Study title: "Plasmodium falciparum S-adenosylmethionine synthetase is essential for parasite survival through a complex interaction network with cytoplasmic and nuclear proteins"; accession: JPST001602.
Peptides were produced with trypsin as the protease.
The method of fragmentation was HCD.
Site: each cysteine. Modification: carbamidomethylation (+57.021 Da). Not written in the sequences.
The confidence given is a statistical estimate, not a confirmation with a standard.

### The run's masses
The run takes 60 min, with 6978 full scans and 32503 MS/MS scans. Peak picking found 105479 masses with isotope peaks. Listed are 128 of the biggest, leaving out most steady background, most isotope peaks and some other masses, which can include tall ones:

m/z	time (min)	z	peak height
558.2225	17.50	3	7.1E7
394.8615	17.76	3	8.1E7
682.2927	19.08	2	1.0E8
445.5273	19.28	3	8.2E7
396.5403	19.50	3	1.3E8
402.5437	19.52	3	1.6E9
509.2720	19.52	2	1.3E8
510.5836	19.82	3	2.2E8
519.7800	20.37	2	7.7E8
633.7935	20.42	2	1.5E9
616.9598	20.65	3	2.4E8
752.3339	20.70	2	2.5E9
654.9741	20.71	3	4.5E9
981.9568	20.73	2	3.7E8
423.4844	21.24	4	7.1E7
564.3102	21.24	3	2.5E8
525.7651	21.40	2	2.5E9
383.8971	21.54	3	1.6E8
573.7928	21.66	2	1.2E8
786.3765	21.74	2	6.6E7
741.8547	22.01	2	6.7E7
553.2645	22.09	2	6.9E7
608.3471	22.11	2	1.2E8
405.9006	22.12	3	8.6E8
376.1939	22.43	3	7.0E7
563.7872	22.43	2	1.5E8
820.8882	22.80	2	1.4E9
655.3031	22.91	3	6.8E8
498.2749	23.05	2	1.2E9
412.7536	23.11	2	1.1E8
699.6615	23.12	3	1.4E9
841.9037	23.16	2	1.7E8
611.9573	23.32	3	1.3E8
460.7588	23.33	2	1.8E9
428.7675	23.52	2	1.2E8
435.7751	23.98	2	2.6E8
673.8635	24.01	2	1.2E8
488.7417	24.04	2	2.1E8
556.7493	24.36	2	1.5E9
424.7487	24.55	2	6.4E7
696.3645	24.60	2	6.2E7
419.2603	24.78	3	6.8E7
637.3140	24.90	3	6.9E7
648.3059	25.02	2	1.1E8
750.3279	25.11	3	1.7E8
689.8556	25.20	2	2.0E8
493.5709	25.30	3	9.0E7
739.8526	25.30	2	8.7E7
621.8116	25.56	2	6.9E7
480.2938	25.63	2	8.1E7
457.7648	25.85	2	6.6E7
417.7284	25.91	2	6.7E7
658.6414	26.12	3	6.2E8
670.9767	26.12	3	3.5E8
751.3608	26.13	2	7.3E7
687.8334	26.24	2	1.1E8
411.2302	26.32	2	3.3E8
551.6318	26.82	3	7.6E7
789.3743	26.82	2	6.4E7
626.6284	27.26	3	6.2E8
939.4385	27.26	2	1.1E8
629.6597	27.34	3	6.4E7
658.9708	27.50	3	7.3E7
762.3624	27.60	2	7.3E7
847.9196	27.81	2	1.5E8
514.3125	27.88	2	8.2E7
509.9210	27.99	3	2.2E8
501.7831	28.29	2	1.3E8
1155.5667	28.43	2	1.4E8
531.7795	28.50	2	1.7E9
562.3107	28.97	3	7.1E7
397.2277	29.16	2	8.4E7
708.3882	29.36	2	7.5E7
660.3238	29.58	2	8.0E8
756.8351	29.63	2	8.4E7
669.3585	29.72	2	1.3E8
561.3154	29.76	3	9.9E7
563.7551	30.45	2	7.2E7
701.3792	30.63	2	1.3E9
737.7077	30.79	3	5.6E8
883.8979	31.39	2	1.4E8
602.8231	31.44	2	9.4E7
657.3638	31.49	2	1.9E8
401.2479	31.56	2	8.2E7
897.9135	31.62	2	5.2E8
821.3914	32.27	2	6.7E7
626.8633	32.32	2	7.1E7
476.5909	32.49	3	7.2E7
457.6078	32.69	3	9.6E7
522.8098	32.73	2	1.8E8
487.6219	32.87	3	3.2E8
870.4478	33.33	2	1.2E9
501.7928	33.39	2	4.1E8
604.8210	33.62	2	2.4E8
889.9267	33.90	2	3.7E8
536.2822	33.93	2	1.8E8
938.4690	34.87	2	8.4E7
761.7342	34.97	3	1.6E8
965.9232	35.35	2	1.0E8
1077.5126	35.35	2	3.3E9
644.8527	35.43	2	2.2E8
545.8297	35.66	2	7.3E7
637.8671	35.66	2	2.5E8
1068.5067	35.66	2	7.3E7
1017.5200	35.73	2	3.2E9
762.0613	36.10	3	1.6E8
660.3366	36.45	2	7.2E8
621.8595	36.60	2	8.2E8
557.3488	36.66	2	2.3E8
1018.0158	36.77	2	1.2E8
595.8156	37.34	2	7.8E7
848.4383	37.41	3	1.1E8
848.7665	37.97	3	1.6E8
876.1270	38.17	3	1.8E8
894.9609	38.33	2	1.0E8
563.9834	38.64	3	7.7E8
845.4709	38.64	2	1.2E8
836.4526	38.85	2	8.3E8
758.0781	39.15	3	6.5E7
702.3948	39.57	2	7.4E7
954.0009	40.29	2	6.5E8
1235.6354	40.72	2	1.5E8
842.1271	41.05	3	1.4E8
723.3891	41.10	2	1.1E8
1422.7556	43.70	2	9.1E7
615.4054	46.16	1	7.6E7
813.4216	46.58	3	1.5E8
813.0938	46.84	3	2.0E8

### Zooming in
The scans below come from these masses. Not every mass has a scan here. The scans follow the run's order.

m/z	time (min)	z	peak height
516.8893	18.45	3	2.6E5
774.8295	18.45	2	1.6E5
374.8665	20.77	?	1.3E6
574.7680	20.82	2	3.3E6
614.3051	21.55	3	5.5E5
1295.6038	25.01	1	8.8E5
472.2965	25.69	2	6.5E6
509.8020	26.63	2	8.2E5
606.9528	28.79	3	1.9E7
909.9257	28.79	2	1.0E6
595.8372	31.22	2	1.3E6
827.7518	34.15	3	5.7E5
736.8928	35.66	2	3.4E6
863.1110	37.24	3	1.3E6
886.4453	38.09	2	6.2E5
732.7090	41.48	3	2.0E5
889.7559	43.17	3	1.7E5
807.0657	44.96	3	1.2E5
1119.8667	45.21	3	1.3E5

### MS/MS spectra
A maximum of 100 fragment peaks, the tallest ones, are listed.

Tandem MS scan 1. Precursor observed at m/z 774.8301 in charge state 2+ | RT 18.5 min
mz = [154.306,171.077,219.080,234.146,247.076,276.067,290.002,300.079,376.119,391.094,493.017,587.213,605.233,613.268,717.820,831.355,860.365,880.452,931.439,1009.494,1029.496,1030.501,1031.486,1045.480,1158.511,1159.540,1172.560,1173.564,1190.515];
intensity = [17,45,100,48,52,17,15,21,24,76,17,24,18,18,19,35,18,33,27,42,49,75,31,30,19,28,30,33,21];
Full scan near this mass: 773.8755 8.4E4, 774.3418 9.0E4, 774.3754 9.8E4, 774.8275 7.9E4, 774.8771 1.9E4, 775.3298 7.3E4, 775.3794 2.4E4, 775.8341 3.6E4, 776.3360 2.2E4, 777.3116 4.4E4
Suggested sequence: DCDITLHDTEDSK - 99%
Fragment annotation:
ion	m/z
y2+	234.15
y7+	831.36
y9+	1045.48
b2+	276.07
b3+	391.09
b5+	605.23
b5-H2O+	587.21

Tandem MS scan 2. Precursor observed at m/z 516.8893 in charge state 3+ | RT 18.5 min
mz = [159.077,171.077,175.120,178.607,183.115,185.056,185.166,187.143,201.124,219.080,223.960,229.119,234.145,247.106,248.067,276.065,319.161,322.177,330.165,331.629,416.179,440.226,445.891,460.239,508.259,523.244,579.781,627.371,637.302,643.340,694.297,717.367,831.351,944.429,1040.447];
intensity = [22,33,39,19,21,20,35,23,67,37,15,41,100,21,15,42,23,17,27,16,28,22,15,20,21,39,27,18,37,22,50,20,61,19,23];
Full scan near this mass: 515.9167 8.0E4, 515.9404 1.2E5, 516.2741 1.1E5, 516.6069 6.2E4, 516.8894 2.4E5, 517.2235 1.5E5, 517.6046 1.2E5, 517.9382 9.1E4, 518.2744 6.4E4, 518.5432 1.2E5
Same neutral mass as scan 1, in a different charge state and at about the same time. The peaks in common include scan 1's b2+, y2+ and y7+.
Suggested sequence: DCDITLHDTEDSK - 99%
Fragment annotation:
ion	m/z
y2+	234.15
y6+	694.30
y7+	831.35
y7++	416.18
y8+	944.43
y9++	523.24
y10++	579.78
y11++	637.30
b2+	276.07
a2+	248.07
DIT internal	330.17

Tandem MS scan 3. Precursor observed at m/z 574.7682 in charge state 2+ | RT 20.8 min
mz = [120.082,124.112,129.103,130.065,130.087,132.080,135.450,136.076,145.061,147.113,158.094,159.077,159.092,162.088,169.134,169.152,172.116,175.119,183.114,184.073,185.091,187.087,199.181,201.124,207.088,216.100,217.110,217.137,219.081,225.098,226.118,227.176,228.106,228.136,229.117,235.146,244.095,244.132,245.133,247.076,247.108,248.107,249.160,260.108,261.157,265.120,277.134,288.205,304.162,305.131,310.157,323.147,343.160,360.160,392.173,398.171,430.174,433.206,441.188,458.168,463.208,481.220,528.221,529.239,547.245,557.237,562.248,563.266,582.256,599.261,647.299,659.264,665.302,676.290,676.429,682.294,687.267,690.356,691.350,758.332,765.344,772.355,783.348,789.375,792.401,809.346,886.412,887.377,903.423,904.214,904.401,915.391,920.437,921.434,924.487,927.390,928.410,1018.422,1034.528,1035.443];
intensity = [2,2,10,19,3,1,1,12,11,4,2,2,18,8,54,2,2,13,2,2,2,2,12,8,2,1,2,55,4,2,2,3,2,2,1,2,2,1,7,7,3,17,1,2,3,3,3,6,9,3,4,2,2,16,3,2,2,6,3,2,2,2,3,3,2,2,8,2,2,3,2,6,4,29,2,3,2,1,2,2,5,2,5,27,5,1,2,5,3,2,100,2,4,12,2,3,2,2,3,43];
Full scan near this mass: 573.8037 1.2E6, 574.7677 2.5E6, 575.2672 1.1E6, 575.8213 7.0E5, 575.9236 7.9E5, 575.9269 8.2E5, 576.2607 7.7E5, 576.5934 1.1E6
Suggested sequence: IMDINEEER - 99%
Fragment annotation:
ion	m/z
y1+	175.12
y2+	304.16
y3+	433.21
y4+	562.25
y5+	676.29
y6+	789.38
y7+	904.40
y8+	1035.44
b2+	245.13
b3+	360.16
y1-NH3+	158.09
y5-NH3+	659.26
y6-NH3+	772.36
y7-NH3+	887.38
y8-NH3+	1018.42
a2+	217.14
DI-CO internal	201.12
NE-CO internal	216.10
MD-CO internal	219.08
IN internal	228.14
DI internal	229.12
NE internal	244.10
MD internal	247.08
DIN internal	343.16

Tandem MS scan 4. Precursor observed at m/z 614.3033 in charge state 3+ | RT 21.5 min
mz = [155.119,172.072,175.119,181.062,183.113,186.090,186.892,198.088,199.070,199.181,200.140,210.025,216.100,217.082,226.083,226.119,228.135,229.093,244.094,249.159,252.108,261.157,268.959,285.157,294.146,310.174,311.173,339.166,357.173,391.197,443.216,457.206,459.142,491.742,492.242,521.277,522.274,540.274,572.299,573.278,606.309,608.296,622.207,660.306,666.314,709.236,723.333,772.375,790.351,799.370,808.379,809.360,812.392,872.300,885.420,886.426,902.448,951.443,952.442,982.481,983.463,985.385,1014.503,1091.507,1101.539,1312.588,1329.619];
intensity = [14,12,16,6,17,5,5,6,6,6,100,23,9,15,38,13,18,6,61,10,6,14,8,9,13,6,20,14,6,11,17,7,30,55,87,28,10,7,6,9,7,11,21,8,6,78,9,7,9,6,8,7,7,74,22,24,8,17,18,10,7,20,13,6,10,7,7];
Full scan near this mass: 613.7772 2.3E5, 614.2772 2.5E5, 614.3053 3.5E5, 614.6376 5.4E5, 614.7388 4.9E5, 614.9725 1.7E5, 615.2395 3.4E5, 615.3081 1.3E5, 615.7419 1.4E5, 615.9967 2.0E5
Suggested sequence: NIGNINNSLENHPYNK - 99%
Fragment annotation:
ion	m/z
y2+	261.16
y4+	521.28
y6+	772.38
y8+	1014.50
y9+	1101.54
y10++	608.30
y11+	1329.62
b2+	228.14
b3+	285.16
y11-NH3+	1312.59
a2+	200.14
Looks chimeric with: FKDLGEENFK, charge 2, m/z 613.81; its peaks: b3+ 391.20, y5+ 666.31, y6+ 723.33, y8+ 951.44

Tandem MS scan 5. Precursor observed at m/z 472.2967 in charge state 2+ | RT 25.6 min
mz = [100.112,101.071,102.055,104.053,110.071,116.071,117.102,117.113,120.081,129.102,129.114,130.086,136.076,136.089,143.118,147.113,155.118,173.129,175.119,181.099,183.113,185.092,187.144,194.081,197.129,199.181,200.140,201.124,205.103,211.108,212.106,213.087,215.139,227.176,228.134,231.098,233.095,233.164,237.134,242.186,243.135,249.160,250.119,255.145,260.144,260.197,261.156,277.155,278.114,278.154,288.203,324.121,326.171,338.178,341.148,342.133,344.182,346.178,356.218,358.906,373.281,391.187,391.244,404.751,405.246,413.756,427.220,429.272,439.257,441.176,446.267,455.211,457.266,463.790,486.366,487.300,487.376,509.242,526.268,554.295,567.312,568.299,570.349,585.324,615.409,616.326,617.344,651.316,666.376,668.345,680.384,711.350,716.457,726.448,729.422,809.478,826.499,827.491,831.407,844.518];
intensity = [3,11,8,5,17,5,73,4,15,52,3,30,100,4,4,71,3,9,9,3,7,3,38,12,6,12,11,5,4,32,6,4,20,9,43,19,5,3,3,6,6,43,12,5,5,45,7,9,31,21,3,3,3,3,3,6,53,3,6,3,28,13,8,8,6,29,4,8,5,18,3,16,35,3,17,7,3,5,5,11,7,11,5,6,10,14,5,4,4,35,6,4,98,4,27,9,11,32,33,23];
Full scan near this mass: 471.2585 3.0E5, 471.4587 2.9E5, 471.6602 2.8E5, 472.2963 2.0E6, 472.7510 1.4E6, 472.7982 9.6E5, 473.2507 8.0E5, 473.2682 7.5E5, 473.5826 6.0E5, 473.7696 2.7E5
Suggested sequence: VQTEILIK - 99%
Fragment annotation:
ion	m/z
y1+	147.11
y2+	260.20
y3+	373.28
y4+	486.37
y5+	615.41
y6+	716.46
y7+	844.52
b2+	228.13
y1-H2O+	129.10
y1-NH3+	130.09
y2-H2O+	242.19
y7-H2O+	826.50
y7-NH3+	827.49
y7-H2O++	413.76
b2-NH3+	211.11
b6-H2O+	666.38
a2+	200.14
TEI-H2O internal	326.17
TEI internal	344.18
EIL internal	356.22
TEIL internal	457.27
Q immonium	101.07
E immonium	102.06

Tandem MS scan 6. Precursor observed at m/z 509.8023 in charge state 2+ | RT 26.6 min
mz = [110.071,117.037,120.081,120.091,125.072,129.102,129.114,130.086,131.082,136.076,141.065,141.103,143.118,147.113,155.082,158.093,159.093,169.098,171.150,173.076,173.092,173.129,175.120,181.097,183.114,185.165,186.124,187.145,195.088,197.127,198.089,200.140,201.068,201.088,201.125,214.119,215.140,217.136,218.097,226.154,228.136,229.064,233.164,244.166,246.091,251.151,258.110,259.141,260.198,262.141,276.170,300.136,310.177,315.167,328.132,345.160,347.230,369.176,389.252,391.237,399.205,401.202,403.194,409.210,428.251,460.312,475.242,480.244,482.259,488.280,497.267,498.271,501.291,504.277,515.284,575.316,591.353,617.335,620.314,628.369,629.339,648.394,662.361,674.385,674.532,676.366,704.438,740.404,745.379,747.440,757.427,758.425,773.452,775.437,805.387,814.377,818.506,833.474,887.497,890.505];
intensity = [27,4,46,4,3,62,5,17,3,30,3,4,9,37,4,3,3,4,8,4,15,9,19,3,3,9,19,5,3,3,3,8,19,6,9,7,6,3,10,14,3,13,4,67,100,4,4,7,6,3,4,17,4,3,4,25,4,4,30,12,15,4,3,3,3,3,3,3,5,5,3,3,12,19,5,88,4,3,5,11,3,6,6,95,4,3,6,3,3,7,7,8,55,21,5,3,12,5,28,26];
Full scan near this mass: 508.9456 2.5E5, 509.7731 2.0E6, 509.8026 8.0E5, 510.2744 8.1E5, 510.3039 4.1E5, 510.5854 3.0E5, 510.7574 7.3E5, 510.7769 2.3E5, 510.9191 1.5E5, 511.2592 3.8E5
Suggested sequence: KGELSIFPK - 99%
Fragment annotation:
ion	m/z
y1+	147.11
y2+	244.17
y3+	391.24
y5+	591.35
y6+	704.44
y7+	833.47
y8+	890.51
b2+	186.12
b3+	315.17
b4+	428.25
b5+	515.28
b6+	628.37
b7+	775.44
y1-H2O+	129.10
y1-NH3+	130.09
y2-H2O+	226.15
b2-NH3+	169.10
b7-H2O+	757.43
a7+	747.44
parent-NH3++	501.29
F immonium	120.08
Looks chimeric with: MNVVADITR, charge 2, m/z 509.77; its peaks: y1+ 175.12, b2+ 246.09, b3+ 345.16, y3+ 389.25, y4+ 504.28, y5+ 575.32, y6+ 674.39, y7+ 773.45, y8+ 887.50

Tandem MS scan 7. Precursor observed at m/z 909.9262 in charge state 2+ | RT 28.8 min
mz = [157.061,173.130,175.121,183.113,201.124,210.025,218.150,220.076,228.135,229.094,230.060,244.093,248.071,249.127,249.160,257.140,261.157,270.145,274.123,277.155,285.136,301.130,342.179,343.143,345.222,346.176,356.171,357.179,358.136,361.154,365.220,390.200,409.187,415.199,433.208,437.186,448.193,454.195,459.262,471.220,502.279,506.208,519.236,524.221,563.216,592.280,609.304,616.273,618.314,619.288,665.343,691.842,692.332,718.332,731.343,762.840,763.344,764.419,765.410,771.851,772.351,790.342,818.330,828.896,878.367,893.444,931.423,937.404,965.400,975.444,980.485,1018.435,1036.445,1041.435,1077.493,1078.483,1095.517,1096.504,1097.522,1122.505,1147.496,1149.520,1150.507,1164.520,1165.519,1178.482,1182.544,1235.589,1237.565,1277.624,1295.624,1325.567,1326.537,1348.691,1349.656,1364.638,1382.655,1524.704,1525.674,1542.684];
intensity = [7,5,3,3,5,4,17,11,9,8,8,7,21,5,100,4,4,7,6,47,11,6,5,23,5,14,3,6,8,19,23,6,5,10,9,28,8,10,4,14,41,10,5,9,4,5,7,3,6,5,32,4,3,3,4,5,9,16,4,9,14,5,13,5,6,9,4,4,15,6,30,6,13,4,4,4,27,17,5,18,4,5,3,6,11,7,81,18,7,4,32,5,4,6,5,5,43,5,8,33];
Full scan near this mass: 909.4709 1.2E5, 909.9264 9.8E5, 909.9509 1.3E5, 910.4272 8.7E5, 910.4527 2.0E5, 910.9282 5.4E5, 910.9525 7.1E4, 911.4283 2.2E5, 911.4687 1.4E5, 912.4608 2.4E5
Suggested sequence: YLCSLSDSEVYHFAK - 99%
Fragment annotation:
ion	m/z
y2+	218.15
y3+	365.22
y4+	502.28
y5+	665.34
y6+	764.42
y7+	893.44
y8+	980.49
y9+	1095.52
y10+	1182.54
y11+	1295.62
y12+	1382.66
y12++	691.84
y13+	1542.68
y13++	771.85
b2+	277.16
b3+	437.19
b4+	524.22
y2-NH3+	201.12
y9-H2O+	1077.49
y9-NH3+	1078.48
y10-H2O+	1164.52
y10-NH3+	1165.52
y11-H2O+	1277.62
y12-H2O+	1364.64
y13-H2O+	1524.70
y13-NH3+	1525.67
y13-H2O++	762.84
y13-NH3++	763.34
b4-H2O+	506.21
b5-H2O+	619.29
a2+	249.16
a3+	409.19
CS-CO internal	220.08
CS-H2O internal	230.06
CS internal	248.07
HF-CO internal	257.14
LC internal	274.12
HF internal	285.14
YH internal	301.13
LCS-H2O internal	343.14
HFA internal	356.17
LCS internal	361.15
YHFA internal	519.24
y13++ iso1	772.35

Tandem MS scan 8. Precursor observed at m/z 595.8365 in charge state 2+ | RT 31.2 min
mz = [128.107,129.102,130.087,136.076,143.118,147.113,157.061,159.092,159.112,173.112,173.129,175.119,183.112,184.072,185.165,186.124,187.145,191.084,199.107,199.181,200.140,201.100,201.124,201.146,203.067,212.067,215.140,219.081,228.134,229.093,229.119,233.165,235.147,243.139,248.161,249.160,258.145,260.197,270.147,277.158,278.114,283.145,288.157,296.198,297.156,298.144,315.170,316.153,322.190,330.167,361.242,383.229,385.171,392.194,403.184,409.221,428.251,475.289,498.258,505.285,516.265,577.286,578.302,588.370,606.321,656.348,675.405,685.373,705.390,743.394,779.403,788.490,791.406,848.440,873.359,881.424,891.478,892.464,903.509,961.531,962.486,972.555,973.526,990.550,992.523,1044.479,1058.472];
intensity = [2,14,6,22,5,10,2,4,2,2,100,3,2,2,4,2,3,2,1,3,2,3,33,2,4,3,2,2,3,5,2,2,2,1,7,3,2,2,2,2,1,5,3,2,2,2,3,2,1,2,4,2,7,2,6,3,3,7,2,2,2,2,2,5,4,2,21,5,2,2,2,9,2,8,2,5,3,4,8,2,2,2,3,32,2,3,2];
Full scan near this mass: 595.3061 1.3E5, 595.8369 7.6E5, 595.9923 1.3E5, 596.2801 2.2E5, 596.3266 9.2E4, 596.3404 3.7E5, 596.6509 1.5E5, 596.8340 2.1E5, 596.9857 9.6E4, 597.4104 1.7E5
Suggested sequence: SLSDISLNLTK - 99%
Fragment annotation:
ion	m/z
y1+	147.11
y2+	248.16
y3+	361.24
y4+	475.29
y5+	588.37
y6+	675.41
y7+	788.49
y8+	903.51
y9+	990.55
b2+	201.12
b3+	288.16
b4+	403.18
b5+	516.27
y1-H2O+	129.10
y1-NH3+	130.09
y9-NH3+	973.53
b2-H2O+	183.11
b3-H2O+	270.15
b4-H2O+	385.17
b5-H2O+	498.26
a2+	173.13
LT-CO internal	187.15
LN-CO internal	200.14
SD internal	203.07
LT internal	215.14
LN internal	228.13
DI internal	229.12
SLN-H2O internal	297.16
SLN internal	315.17
LSD internal	316.15
ISLN internal	428.25

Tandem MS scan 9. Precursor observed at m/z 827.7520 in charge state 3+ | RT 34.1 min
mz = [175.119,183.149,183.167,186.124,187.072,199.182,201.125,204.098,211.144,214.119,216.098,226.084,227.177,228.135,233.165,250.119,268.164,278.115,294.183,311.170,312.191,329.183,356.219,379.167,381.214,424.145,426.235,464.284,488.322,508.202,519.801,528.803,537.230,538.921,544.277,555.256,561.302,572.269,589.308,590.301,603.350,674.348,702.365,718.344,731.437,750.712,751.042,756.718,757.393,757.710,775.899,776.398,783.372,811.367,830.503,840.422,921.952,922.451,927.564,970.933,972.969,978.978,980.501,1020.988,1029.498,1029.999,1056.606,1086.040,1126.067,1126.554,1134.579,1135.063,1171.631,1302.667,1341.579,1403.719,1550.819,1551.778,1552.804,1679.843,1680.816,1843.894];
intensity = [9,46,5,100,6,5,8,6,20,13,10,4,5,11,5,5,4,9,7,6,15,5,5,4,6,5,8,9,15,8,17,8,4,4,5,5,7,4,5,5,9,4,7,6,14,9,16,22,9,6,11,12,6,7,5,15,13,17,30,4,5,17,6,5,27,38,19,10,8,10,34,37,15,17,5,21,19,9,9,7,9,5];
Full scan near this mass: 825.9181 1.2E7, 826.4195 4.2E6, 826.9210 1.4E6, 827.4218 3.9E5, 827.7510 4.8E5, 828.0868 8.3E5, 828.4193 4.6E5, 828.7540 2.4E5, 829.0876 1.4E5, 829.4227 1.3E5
Suggested sequence: NVPLTNYEFTMDEPVKDTVIR - 99%
Fragment annotation:
ion	m/z
y1+	175.12
y4+	488.32
y5+	603.35
y6+	731.44
y7+	830.50
y8+	927.56
y8++	464.28
y9+	1056.61
y9++	528.80
y10+	1171.63
y11+	1302.67
y12+	1403.72
y12++	702.37
y13+	1550.82
y13++	775.90
y14+	1679.84
y14++	840.42
y15++	921.95
y16++	978.98
y17++	1029.50
y18++	1086.04
y19++	1134.58
y19+++	756.72
b2+	214.12
b3+	311.17
y9-H2O++	519.80
y17-NH3++	1020.99
y19-NH3++	1126.07
a2+	186.12
PL-CO internal	183.15
TV internal	201.13
PL internal	211.14
TN internal	216.10
NY-CO internal	250.12
NY internal	278.12
PLT-H2O internal	294.18
PLT internal	312.19
LTN internal	329.18
PLTN internal	426.24
TNYE internal	508.20
PLTNYE internal	718.34
y13++ iso1	776.40
y15++ iso1	922.45
y17++ iso1	1030.00

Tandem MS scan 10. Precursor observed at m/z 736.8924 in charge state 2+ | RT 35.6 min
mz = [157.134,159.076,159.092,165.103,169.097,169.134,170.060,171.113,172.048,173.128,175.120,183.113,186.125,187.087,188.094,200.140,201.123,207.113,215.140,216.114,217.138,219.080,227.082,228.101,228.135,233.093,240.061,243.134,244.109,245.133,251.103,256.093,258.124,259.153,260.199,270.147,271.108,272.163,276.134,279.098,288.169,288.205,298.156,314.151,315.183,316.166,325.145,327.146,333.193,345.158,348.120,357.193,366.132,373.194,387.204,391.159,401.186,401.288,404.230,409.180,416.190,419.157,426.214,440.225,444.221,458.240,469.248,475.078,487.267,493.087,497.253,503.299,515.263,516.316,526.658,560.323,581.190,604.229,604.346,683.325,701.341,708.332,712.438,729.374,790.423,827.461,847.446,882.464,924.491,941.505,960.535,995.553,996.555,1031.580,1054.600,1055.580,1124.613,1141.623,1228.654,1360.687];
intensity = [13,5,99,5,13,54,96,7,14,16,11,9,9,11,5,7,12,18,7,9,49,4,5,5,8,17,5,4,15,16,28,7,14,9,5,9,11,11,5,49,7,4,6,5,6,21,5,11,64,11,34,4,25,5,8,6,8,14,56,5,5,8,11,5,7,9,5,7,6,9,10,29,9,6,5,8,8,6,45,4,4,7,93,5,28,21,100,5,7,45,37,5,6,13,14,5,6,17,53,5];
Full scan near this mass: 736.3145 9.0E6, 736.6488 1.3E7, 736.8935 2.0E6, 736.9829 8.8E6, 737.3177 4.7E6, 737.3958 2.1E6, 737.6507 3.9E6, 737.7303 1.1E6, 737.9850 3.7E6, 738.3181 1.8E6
Suggested sequence: LMSSLNDPVDILR - 99%
Fragment annotation:
ion	m/z
y1+	175.12
y2+	288.21
y3+	401.29
y4+	516.32
y6+	712.44
y7+	827.46
y8+	941.51
y9+	1054.60
y10+	1141.62
y11+	1228.65
b2+	245.13
y8-NH3+	924.49
b3-H2O+	314.15
b4-H2O+	401.19
a2+	217.14

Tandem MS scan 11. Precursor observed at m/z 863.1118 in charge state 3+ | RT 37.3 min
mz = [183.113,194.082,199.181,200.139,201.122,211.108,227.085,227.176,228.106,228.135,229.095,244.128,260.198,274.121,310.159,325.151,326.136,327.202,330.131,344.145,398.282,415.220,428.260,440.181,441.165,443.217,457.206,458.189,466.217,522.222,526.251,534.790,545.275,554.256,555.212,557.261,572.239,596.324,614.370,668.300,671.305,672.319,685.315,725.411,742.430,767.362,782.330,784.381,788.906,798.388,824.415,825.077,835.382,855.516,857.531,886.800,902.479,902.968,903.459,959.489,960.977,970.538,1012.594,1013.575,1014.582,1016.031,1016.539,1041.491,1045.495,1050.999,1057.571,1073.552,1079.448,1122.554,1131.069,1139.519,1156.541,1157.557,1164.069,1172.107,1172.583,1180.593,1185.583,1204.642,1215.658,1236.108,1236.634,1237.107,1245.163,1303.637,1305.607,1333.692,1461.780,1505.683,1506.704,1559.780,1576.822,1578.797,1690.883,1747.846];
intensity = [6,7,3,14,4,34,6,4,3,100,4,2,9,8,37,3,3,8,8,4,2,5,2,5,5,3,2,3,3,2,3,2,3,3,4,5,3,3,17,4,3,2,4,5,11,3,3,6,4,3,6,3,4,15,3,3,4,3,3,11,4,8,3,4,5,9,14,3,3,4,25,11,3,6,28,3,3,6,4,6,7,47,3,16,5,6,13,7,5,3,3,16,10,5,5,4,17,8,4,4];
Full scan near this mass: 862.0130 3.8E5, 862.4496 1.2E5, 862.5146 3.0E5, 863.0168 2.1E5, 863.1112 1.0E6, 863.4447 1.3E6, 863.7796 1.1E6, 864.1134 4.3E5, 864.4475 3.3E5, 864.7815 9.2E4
Suggested sequence: VQVDDINNIDKEFSDLQK(bio)LK - 90%
Fragment annotation:
ion	m/z
y2+	260.20
y3+	614.37
y4+	742.43
y5+	855.52
y5++	428.26
y6+	970.54
y7+	1057.57
y8+	1204.64
y9+	1333.69
y10+	1461.78
y11+	1576.82
y11++	788.91
y13++	902.48
y14++	959.49
y15++	1016.03
y16++	1073.55
y17++	1131.07
y18++	1180.59
b2+	228.14
b3+	327.20
b5+	557.26
b7+	784.38
y4-NH3+	725.41
y11-NH3+	1559.78
y17-NH3++	1122.55
y19-NH3++	1236.11
b2-NH3+	211.11
b7-NH3+	767.36
b11-H2O+	1236.63
a2+	200.14
NN internal	229.10
DK internal	244.13
VDD internal	330.13
DDI internal	344.15
VDDI internal	443.22
DINN internal	457.21
QVDD internal	458.19
LQK(bio) internal	596.32
y15++ iso1	1016.54

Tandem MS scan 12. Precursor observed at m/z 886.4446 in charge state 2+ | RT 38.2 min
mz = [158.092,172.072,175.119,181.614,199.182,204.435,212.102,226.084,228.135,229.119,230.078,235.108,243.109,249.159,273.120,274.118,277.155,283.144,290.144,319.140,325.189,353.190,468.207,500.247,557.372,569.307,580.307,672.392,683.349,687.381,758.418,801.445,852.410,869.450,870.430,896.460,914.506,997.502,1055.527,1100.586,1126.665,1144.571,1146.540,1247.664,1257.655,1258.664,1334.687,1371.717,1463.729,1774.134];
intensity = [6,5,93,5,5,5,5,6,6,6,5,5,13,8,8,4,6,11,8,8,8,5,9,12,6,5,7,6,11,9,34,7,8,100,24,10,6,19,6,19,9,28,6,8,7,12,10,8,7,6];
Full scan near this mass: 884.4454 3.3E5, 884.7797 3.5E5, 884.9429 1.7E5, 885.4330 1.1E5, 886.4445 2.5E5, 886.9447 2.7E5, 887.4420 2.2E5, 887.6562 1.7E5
Suggested sequence: SANQNLFTNVNQFFK - 99%
Fragment annotation:
ion	m/z
y4+	569.31
y5+	683.35
y7+	896.46
y8+	997.50
y9+	1144.57
y10+	1257.66
y11+	1371.72
b3+	273.12
y2-NH3+	277.16
Looks chimeric with: YFESFGEIEDGIIVR, charge 2, m/z 887.44; its peaks: y1+ 175.12, y5+ 557.37, y7+ 801.45, y10+ 1100.59, y11+ 1247.66, y12+ 1334.69, y13+ 1463.73

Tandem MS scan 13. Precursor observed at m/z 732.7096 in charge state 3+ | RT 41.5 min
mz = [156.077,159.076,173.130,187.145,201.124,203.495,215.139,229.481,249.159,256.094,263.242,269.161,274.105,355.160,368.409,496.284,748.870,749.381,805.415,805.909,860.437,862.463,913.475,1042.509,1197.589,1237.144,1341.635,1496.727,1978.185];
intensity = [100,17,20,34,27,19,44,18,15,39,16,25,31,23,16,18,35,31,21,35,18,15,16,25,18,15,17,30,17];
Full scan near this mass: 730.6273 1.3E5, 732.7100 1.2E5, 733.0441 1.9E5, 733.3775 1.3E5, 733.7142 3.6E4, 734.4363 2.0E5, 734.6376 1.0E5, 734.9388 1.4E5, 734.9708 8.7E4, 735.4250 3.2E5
Suggested sequence: GDTVTLIGEIDEDVDKNILH - 90%
Fragment annotation:
ion	m/z
y1+	156.08
y2+	269.16
y4+	496.28
y10+	1197.59
y13+	1496.73
y13++	748.87
y14++	805.42
b3+	274.11
b3-H2O+	256.09
b4-H2O+	355.16
TV-CO internal	173.13
TL-CO internal	187.15
TV internal	201.12
TL internal	215.14
y14++ iso1	805.91

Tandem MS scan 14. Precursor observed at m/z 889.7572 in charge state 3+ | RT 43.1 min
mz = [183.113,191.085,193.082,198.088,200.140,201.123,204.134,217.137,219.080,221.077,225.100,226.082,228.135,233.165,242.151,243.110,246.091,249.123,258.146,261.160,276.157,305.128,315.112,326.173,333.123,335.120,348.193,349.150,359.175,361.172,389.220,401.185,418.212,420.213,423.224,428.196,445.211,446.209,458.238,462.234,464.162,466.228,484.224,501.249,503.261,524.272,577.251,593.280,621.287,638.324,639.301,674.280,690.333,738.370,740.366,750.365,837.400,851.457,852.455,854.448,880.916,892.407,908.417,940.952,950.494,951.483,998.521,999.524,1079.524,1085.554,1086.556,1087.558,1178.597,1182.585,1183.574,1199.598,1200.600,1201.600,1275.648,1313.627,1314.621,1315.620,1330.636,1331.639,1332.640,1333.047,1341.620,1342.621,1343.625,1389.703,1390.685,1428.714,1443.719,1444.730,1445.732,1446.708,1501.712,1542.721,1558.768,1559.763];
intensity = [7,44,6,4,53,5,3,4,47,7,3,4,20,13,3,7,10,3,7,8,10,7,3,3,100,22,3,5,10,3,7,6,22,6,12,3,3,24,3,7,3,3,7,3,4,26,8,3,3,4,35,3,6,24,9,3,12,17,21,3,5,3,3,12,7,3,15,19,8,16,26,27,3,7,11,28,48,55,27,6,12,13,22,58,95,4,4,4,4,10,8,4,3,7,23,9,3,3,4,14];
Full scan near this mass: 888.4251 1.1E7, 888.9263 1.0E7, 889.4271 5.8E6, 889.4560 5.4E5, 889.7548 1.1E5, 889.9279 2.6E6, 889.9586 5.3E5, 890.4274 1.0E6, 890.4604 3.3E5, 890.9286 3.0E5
Suggested sequence: DLDQMALPPCHILCQFYVFDGK - 55%; alternatively DQDGFSEM(ox)QGERLRPGLDSQKEK isolated at M+1 - 5%; alternatively none of these - 40%
Fragment annotation for the leading candidate:
ion	m/z
y2+	204.13
y4+	466.23
y11+	1389.70
y14++	892.41
y15++	940.95
b6+	674.28
a2+	201.12
Looks chimeric with: SMNIMNSFLVDTFEK, charge 2, m/z 888.43; its peaks: b2+ 219.08, y2+ 276.16, b3+ 333.12, y3+ 423.22, b4+ 446.21, y4+ 524.27, y5+ 639.30, y6+ 738.37, y8+ 998.52, y9+ 1085.55, y10+ 1199.60, y11+ 1330.64, y12+ 1443.72

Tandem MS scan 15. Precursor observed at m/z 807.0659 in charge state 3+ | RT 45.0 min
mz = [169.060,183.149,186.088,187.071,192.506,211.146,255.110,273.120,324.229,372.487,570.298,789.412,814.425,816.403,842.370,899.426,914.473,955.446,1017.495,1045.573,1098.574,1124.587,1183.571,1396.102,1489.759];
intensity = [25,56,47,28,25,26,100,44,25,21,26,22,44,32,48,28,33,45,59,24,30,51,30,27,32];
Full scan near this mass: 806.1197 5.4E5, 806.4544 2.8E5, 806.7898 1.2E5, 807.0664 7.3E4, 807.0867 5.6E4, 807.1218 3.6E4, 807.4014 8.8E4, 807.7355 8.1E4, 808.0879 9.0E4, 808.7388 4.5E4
Suggested sequence: ANSIPDNALDHMLNVPFFFEK - 90%
Fragment annotation:
ion	m/z
y4+	570.30
y6+	814.43
y17++	1017.50
b2+	186.09
b3+	273.12
b2-NH3+	169.06
b3-H2O+	255.11

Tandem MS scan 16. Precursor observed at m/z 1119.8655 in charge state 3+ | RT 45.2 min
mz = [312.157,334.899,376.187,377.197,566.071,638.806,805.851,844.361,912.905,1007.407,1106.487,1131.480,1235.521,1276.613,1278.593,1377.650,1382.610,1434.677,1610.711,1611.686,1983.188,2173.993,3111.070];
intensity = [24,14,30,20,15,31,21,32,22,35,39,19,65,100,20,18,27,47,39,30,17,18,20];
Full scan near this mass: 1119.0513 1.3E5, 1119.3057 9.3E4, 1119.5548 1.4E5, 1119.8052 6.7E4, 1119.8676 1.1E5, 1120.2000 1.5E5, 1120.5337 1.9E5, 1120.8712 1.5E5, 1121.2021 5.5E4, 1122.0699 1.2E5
Suggested sequence: SDIDEHFYVEFLDITVGTPSVEENMIETK - 90%
Fragment annotation:
ion	m/z
y3+	377.20
y11+	1276.61
y11++	638.81
y12+	1377.65
y13+	1434.68
b7+	844.36
b8+	1007.41
b9+	1106.49
b10+	1235.52
b11+	1382.61
b13+	1610.71
b13++	805.85
b15++	912.91
VEF internal	376.19

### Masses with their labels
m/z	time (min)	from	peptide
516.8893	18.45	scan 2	DCDITLHDTEDSK
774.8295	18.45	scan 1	DCDITLHDTEDSK
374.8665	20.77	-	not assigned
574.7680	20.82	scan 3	IMDINEEER
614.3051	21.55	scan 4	NIGNINNSLENHPYNK
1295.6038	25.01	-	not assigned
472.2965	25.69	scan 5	VQTEILIK
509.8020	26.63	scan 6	KGELSIFPK
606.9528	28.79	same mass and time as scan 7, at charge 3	YLCSLSDSEVYHFAK
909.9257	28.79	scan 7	YLCSLSDSEVYHFAK
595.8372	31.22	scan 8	SLSDISLNLTK
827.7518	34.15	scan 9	NVPLTNYEFTMDEPVKDTVIR
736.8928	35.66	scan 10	LMSSLNDPVDILR
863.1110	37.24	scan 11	VQVDDINNIDKEFSDLQK(bio)LK
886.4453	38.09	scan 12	SANQNLFTNVNQFFK
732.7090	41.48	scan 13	GDTVTLIGEIDEDVDKNILH
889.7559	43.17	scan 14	DLDQMALPPCHILCQFYVFDGK (uncertain)
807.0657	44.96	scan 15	ANSIPDNALDHMLNVPFFFEK
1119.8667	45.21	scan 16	SDIDEHFYVEFLDITVGTPSVEENMIETK